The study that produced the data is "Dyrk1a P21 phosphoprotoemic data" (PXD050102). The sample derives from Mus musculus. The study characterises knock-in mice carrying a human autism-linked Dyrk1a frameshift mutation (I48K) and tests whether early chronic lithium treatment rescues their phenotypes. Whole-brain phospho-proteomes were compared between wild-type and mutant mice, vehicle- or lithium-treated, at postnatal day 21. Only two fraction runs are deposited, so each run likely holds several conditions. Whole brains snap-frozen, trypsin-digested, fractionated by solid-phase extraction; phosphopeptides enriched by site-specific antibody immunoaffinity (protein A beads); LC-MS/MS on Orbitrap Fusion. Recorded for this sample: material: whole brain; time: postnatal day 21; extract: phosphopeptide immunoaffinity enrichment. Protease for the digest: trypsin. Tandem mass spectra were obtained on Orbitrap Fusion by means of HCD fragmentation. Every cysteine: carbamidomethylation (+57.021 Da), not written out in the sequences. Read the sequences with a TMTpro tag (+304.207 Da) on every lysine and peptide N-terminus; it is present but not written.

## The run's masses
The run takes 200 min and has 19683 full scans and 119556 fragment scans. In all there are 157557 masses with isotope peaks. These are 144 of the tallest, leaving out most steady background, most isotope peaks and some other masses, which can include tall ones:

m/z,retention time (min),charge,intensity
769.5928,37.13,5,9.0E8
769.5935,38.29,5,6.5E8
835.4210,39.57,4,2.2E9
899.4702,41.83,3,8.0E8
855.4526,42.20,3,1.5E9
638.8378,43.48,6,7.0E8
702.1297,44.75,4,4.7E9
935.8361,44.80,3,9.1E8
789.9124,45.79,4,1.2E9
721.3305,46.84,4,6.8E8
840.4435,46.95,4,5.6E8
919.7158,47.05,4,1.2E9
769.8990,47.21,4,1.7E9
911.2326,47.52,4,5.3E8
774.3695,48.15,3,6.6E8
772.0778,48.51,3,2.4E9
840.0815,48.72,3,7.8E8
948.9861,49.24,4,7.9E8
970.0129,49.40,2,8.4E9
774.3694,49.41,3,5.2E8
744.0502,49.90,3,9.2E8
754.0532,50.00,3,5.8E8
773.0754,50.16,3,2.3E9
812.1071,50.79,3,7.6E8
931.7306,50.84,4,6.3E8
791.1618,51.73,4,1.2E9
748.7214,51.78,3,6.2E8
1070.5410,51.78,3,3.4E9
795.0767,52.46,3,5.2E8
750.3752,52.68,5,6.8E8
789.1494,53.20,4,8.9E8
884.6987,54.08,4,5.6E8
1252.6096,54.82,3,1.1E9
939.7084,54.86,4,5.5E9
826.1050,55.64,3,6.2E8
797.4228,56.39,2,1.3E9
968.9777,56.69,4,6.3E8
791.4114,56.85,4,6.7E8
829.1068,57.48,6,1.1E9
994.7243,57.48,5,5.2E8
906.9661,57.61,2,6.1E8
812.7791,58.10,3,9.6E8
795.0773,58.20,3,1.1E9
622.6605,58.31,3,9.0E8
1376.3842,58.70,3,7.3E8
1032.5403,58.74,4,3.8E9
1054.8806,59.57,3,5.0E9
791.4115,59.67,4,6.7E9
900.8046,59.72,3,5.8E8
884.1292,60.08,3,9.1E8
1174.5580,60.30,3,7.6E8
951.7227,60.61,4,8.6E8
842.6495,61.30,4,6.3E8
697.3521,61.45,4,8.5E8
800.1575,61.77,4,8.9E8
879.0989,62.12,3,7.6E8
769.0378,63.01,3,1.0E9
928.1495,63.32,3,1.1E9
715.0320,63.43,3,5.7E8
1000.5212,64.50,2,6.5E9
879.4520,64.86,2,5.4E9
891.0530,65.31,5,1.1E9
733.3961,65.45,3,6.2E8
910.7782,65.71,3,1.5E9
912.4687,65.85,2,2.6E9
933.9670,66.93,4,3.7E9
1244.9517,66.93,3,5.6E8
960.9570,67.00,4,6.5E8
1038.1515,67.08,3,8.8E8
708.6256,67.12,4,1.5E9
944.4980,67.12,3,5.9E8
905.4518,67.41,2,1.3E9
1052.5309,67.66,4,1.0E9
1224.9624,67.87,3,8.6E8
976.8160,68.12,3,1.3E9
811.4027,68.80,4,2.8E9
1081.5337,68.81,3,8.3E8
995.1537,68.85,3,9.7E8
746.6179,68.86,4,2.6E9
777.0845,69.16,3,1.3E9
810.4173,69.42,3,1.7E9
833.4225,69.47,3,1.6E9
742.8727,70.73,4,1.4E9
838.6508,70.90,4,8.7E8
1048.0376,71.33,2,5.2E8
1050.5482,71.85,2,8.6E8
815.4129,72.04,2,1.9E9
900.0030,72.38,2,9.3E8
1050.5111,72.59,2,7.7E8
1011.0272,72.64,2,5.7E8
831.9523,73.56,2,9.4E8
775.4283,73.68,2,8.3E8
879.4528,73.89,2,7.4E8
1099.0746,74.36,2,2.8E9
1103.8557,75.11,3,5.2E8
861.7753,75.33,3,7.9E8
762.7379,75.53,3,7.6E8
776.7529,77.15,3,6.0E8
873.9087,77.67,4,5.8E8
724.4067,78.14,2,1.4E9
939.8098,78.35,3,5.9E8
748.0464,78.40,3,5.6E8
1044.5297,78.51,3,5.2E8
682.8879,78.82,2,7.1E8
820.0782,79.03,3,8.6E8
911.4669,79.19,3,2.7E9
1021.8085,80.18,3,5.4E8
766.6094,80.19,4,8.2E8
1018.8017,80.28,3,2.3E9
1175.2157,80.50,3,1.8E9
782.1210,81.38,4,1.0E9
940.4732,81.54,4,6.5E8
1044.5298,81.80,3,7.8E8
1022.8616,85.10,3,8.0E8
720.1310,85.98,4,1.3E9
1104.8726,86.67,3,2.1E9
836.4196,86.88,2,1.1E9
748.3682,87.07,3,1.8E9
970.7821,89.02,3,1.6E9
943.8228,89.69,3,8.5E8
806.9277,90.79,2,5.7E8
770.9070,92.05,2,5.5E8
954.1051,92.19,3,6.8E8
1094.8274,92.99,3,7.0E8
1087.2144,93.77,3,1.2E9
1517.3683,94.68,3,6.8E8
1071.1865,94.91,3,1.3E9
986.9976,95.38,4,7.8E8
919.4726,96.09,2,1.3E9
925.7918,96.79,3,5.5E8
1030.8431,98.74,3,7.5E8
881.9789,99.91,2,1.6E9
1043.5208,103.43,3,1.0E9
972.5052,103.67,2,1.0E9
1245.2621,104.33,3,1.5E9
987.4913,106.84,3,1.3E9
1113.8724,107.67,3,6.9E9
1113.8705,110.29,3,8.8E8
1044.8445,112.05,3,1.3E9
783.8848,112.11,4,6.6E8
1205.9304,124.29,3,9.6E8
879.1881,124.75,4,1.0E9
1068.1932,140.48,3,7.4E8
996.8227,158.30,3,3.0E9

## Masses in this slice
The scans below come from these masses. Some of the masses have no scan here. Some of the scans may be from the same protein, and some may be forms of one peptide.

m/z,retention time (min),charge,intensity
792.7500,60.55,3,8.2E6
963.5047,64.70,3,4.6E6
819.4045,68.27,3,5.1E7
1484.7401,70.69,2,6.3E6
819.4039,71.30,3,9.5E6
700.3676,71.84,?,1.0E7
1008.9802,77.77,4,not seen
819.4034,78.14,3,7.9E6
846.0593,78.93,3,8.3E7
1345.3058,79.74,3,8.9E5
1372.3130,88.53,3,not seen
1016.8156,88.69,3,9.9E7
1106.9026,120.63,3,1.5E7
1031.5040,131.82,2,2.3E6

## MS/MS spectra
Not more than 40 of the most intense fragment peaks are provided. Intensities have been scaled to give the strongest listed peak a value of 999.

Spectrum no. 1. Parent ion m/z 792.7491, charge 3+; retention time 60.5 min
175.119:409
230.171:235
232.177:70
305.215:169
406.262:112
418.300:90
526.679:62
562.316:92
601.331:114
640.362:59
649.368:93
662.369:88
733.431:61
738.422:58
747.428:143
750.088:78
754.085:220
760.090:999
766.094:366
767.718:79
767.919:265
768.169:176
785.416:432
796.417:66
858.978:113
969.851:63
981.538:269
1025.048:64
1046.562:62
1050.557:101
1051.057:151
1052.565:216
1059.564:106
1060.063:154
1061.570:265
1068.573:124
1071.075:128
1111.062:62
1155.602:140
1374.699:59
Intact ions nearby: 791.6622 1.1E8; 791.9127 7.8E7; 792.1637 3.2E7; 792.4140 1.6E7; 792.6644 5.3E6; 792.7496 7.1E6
Identified fragments: y1+ +R 175.119, y5+ 601.331, y7+ +PS 785.416, y9+ +PV 981.538, y10+ +S 1068.573, y11+ +S 1155.602, y13++ +KE 858.978, b1+ +T 406.262, b9++ 796.417, y10-H2O+ 1050.557, b3-H3PO4+ 562.316, b7-H3PO4++ 649.368, b9-H3PO4++ 747.428, precursor-H3PO4+++ 760.090, tag ion 305.215
ID: TSS[Phospho]KESSPVPSPTLDR (65%) / TS[Phospho]SKESSPVPSPTLDR (30%)
From: Spectrin beta chain, non-erythrocytic 1 (Sptbn1, Q62261)

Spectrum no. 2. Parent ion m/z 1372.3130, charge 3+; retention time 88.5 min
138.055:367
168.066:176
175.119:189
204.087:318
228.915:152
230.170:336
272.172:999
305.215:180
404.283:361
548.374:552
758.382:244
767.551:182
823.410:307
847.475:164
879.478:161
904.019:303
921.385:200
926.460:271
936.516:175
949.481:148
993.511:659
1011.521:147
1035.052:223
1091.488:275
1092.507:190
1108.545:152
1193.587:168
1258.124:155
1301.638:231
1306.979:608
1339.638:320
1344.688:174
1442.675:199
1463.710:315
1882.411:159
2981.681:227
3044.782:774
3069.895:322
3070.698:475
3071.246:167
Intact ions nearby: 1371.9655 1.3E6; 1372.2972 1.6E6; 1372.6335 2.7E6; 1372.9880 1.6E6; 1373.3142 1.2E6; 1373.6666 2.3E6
Identified fragments: y1+ +R 175.119, y2+ +P 272.172, y8+ 921.385, y10+ +GL 1091.488, b1+ +V 404.283, b6+ 949.481, b16++ 1193.587, y8-H3PO4+ 823.410, y10-H3PO4+ 993.511, y11-H3PO4+ 1108.545, tag ion 305.215
ID: VSEEAESQQWDTSKGDQVS[Phospho]QN[Deamidated]GLPAEQGS[Phospho]PR as its M+1 isotope (90%)
From: Spectrin beta chain, non-erythrocytic 1 (Sptbn1, Q62261)

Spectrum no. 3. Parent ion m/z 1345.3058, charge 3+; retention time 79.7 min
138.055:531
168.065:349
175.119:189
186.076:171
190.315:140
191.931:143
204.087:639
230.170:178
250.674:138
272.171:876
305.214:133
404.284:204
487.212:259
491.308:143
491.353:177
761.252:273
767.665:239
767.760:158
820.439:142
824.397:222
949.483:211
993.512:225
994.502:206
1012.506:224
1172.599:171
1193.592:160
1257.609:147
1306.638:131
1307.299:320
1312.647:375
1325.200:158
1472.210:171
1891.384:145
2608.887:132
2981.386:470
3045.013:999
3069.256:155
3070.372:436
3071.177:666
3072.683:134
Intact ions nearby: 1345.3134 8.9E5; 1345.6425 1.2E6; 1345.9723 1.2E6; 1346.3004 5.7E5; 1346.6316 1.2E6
Identified fragments: y1+ +R 175.119, y2+ +P 272.171, b1+ +V 404.284, b2+ +S 491.308, b5+ +EEA 820.439, b6+ +E 949.483, b16++ 1193.592, b17++ +Q 1257.609, b21++ 1472.210, y10-H3PO4+ 993.512, y24-NH3+ 2981.386, precursor-H3PO4+++ 1312.647, tag ion 305.214
ID: VSEEAESQQWDTSKGDQVSQN[Deamidated]GLPAEQGS[Phospho]PR (80%)
From: Spectrin beta chain, non-erythrocytic 1 (Sptbn1, Q62261), if the peptide is right

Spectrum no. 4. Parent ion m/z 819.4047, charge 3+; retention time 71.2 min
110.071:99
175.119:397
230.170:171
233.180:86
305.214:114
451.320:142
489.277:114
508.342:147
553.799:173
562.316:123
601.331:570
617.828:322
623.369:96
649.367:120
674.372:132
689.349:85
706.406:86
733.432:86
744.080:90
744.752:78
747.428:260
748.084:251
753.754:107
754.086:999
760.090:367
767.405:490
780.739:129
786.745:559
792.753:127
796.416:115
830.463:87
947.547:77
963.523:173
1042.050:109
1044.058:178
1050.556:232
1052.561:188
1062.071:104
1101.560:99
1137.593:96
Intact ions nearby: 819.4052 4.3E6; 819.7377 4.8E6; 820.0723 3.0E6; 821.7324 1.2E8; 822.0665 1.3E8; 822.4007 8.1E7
Identified fragments: y1+ +R 175.119, y5+ 601.331, b9++ 796.416, y7-H3PO4+ 767.405, y9-H3PO4+ 963.523, y10-H3PO4+ 1050.556, y11-H3PO4+ 1137.593, b3-H3PO4+ 562.316, b7-H3PO4++ 649.367, b7-H2O++ 689.349, b9-H3PO4++ 747.428, precursor-H3PO4+++ 786.745, tag ion 305.214
ID: TSS[Phospho]KESSPVPS[Phospho]PTLDR (30%) / TS[Phospho]SKESSPVPS[Phospho]PTLDR (30%) / T[Phospho]SSKESSPVPS[Phospho]PTLDR (20%)
From: Spectrin beta chain, non-erythrocytic 1 (Sptbn1, Q62261)

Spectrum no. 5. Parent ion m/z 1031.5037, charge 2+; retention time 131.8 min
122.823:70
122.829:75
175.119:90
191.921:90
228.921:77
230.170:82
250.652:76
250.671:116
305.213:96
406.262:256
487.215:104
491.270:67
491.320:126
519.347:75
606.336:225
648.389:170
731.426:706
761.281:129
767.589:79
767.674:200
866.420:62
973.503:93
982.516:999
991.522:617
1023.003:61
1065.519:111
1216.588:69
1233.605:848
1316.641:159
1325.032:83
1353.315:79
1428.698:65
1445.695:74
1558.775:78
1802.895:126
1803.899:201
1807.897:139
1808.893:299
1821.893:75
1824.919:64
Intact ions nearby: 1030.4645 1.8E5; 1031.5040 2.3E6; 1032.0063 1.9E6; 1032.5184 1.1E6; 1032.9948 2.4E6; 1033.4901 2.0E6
Identified fragments: y1+ +R 175.119, y5+ 606.336, y7+ +ME 866.420, y9+ +AQ 1065.519, y11+ +PA 1233.605, b1+ +T 406.262, b2+ +L 519.347, b3+ +E 648.389, y11-NH3+ 1216.588, y12-H3PO4+ 1316.641, y13-H3PO4+ 1445.695, y14-H3PO4+ 1558.775, b4-H3PO4+ 731.426, precursor-H3PO4++ 982.516, tag ion 305.213
ID: TLET[Phospho]PAAQMEGFLNR (99%)
From: Spectrin beta chain, non-erythrocytic 1 (Sptbn1, Q62261)

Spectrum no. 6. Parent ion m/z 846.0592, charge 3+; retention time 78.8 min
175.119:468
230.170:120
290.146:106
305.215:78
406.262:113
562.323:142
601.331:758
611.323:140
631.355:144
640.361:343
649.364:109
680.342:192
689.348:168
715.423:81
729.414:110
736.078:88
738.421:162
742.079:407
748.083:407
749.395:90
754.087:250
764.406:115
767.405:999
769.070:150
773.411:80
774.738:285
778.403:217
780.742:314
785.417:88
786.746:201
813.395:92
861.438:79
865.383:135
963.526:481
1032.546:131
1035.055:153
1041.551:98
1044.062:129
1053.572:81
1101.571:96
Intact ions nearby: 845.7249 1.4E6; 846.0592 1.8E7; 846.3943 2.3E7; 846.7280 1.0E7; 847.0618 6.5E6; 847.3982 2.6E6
Identified fragments: y1+ +R 175.119, y2+ +D 290.146, y5+ +PTL 601.331, y7+ +PS[Phospho] 865.383, b1+ +T 406.262, b5++ 611.323, y7-H3PO4+ 767.405, y9-H3PO4+ 963.526, b7-H3PO4++ 689.348, precursor-H3PO4+++ 813.395, tag ion 305.215
ID: TSS[Phospho]KESS[Phospho]PVPS[Phospho]PTLDR (35%) / TS[Phospho]SKESS[Phospho]PVPS[Phospho]PTLDR (35%) / TSS[Phospho]KES[Phospho]SPVPS[Phospho]PTLDR (5%) / TS[Phospho]SKES[Phospho]SPVPS[Phospho]PTLDR (5%)
From: Spectrin beta chain, non-erythrocytic 1 (Sptbn1, Q62261)

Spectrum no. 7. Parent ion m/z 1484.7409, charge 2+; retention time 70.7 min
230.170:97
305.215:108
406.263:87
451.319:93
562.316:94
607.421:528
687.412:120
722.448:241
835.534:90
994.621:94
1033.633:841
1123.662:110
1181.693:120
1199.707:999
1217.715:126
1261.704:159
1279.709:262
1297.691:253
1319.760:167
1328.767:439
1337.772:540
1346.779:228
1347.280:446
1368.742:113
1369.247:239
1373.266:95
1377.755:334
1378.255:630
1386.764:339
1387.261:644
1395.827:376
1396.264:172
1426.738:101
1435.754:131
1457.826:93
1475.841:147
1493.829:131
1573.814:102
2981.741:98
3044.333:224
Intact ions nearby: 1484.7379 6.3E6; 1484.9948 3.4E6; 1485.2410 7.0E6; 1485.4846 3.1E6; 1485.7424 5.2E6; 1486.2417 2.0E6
Identified fragments: y1+ +K 451.319, y2+ +R 607.421, y3+ +D 722.448, y4+ +L 835.534, y6+ +PT 1033.633, y8+ +PS[Phospho] 1297.691, b1+ +T 406.263, y8-H3PO4+ 1199.707, y10-H3PO4+ 1395.827, b3-H3PO4+ 562.316, b4-H3PO4+ 994.621, b5-H3PO4+ 1123.662, b9-H3PO4+ 1573.814, precursor-H3PO4++ 1435.754, tag ion 305.215
ID: TSS[Phospho]KESS[Phospho]PVPS[Phospho]PTLDRK (40%) / TS[Phospho]SKESS[Phospho]PVPS[Phospho]PTLDRK (35%) / TSSKES[Phospho]S[Phospho]PVPS[Phospho]PTLDRK (15%)
From: Spectrin beta chain, non-erythrocytic 1 (Sptbn1, Q62261)

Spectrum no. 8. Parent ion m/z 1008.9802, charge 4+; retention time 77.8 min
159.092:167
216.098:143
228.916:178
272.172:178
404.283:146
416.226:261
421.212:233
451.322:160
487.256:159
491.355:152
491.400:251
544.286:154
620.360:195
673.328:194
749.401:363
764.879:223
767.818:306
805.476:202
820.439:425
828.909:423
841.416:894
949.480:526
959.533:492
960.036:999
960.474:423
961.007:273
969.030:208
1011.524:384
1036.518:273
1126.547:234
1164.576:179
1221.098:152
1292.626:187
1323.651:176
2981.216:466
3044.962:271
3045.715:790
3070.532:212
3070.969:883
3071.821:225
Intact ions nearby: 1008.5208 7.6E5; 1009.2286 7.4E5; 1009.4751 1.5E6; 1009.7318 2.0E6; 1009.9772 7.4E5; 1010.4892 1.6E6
Identified fragments: y2+ +PR 272.172, y4+ +GS 416.226, y5+ +Q 544.286, y6+ +E 673.328, y8+ +PA 841.416, y8++ 421.212, y10+ +GL 1011.524, y18++ 1126.547, b1+ +V 404.283, b3+ +SE 620.360, b4+ +E 749.401, b5+ +A 820.439, b6+ +E 949.480, b7+ +S 1036.518, b8+ +Q 1164.576, b9+ +Q 1292.626, Imm-W 159.092
ID: VSEEAESQQWDTSKGDQVS[Phospho]QNGLPAEQGSPR (45%) / VSEEAESQQWDTS[Phospho]KGDQVSQNGLPAEQGSPR (35%) / VSEEAESQQWDT[Phospho]SKGDQVSQNGLPAEQGSPR (20%)
From: Spectrin beta chain, non-erythrocytic 1 (Sptbn1, Q62261)

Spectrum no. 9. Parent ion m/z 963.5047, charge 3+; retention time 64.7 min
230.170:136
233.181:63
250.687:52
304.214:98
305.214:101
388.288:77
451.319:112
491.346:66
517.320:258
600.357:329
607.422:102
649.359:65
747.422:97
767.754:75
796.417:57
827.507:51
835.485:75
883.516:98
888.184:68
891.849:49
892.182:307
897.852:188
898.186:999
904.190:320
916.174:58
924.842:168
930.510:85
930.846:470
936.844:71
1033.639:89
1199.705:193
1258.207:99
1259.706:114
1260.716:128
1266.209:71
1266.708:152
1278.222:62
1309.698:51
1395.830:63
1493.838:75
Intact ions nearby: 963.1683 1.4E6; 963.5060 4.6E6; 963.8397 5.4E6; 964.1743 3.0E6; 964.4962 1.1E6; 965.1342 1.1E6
Identified fragments: y1+ +K 451.319, y2+ +R 607.422, y2++ 304.214, y6+ 1033.639, y6++ 517.320, b9++ 796.417, y8-H3PO4+ 1199.705, y8-H3PO4++ 600.357, y10-H3PO4+ 1395.830, b7-H3PO4++ 649.359, b9-H3PO4+ 1493.838, b9-H3PO4++ 747.422, precursor-H3PO4+++ 930.846, tag ion 305.214
ID: TSSKESS[Phospho]PVPS[Phospho]PTLDRK (45%) / TS[Phospho]SKESSPVPS[Phospho]PTLDRK (15%) / TSS[Phospho]KESSPVPS[Phospho]PTLDRK (10%) / T[Phospho]SSKESSPVPS[Phospho]PTLDRK (10%)
From: Spectrin beta chain, non-erythrocytic 1 (Sptbn1, Q62261), if the peptide is right

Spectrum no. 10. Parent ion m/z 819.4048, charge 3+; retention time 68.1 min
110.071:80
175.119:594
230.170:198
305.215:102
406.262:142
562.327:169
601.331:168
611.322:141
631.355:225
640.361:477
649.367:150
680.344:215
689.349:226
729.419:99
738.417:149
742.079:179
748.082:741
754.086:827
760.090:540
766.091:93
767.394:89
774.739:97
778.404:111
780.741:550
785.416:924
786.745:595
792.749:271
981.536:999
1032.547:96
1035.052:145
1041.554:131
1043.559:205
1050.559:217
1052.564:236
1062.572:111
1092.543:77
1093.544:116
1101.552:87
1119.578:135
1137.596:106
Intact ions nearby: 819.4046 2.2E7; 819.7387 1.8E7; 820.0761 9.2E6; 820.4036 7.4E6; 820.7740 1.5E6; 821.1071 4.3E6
Identified fragments: y1+ +R 175.119, y5+ 601.331, y7+ +PS 785.416, y9+ +PV 981.536, b1+ +T 406.262, b5++ 611.322, y10-H3PO4+ 1050.559, y11-H3PO4+ 1137.596, b7-H3PO4++ 689.349, b14-H3PO4++ 1035.052, precursor-H3PO4+++ 786.745, tag ion 305.215
ID: TS[Phospho]SKESS[Phospho]PVPSPTLDR (55%) / TSS[Phospho]KESS[Phospho]PVPSPTLDR (40%)
From: Spectrin beta chain, non-erythrocytic 1 (Sptbn1, Q62261)

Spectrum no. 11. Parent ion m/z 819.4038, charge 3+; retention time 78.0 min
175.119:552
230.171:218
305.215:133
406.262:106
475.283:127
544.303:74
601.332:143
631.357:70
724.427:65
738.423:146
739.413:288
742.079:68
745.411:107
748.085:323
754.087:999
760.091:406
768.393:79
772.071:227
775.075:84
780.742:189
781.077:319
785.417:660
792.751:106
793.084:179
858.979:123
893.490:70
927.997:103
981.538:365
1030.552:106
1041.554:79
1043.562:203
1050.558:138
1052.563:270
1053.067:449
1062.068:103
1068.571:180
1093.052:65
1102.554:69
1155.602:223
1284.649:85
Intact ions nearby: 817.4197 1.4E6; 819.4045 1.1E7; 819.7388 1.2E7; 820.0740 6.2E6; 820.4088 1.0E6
Identified fragments: y1+ +R 175.119, y5+ 601.332, y7+ +PS 785.417, y9+ +PV 981.538, y10+ +S 1068.571, y11+ +S 1155.602, y12+ +E 1284.649, y13++ +K 858.979, b1+ +T 406.262, y7-NH3+ 768.393, y10-H2O+ 1050.558, y14-H3PO4++ 893.490, b2-H3PO4+ 475.283, tag ion 305.215
ID: TS[Phospho]S[Phospho]KESSPVPSPTLDR (98%)
From: Spectrin beta chain, non-erythrocytic 1 (Sptbn1, Q62261)

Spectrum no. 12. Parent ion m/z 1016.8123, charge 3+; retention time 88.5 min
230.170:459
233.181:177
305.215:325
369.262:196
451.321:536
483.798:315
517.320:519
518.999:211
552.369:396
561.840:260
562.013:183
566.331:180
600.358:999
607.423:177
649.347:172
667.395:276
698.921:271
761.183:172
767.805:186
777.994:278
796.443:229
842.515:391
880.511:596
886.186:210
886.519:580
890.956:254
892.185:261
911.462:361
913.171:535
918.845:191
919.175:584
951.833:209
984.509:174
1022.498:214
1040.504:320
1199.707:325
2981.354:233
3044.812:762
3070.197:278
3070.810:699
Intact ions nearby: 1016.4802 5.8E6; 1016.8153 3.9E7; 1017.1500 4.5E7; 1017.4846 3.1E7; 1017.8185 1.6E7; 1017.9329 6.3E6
Identified fragments: y1+ +K 451.321, y2+ +R 607.423, y6++ 517.320, y8++ +PS[Phospho] 649.347, y8-H3PO4+ 1199.707, y8-H3PO4++ 600.358, tag ion 305.215
ID: TS[Phospho]SKES[Phospho]S[Phospho]PVPS[Phospho]PTLDRK (20%) / TSS[Phospho]KES[Phospho]S[Phospho]PVPS[Phospho]PTLDRK (15%) / TS[Phospho]S[Phospho]KESS[Phospho]PVPS[Phospho]PTLDRK (15%) / T[Phospho]SSKES[Phospho]S[Phospho]PVPS[Phospho]PTLDRK (10%)
From: Spectrin beta chain, non-erythrocytic 1 (Sptbn1, Q62261), if the peptide is right

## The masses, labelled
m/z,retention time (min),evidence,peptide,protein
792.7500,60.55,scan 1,TSS[Phospho]KESSPVPSPTLDR (site uncertain),Sptbn1
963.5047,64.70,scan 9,TSSKESS[Phospho]PVPS[Phospho]PTLDRK (only a guess),"Sptbn1, if the peptide is right"
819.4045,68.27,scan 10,TS[Phospho]SKESS[Phospho]PVPSPTLDR (site uncertain),Sptbn1
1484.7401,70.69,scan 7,TSS[Phospho]KESS[Phospho]PVPS[Phospho]PTLDRK (site uncertain),Sptbn1
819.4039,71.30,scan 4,TSS[Phospho]KESSPVPS[Phospho]PTLDR (site uncertain),Sptbn1
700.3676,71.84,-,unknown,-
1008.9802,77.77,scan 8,VSEEAESQQWDTSKGDQVS[Phospho]QNGLPAEQGSPR (site uncertain),Sptbn1
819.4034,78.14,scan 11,TS[Phospho]S[Phospho]KESSPVPSPTLDR,Sptbn1
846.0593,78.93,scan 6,TSS[Phospho]KESS[Phospho]PVPS[Phospho]PTLDR (site uncertain),Sptbn1
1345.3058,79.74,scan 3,VSEEAESQQWDTSKGDQVSQN[Deamidated]GLPAEQGS[Phospho]PR (uncertain),"Sptbn1, if the peptide is right"
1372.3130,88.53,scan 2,VSEEAESQQWDTSKGDQVS[Phospho]QN[Deamidated]GLPAEQGS[Phospho]PR as its M+1 isotope,Sptbn1
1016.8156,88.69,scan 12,TS[Phospho]SKES[Phospho]S[Phospho]PVPS[Phospho]PTLDRK (only a guess),"Sptbn1, if the peptide is right"
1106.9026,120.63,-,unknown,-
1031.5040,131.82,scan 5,TLET[Phospho]PAAQMEGFLNR,Sptbn1

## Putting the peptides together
- Scans 1, 2, 4, 5, 6, 7, 8, 10 and 11: 4 peptides of Spectrin beta chain, non-erythrocytic 1 (Sptbn1, Q62261). These scans cover residues 2109-2139, 2158-2174 and 2191-2205 of its 2363 residues. Scans 3, 9 and 12 may belong here too.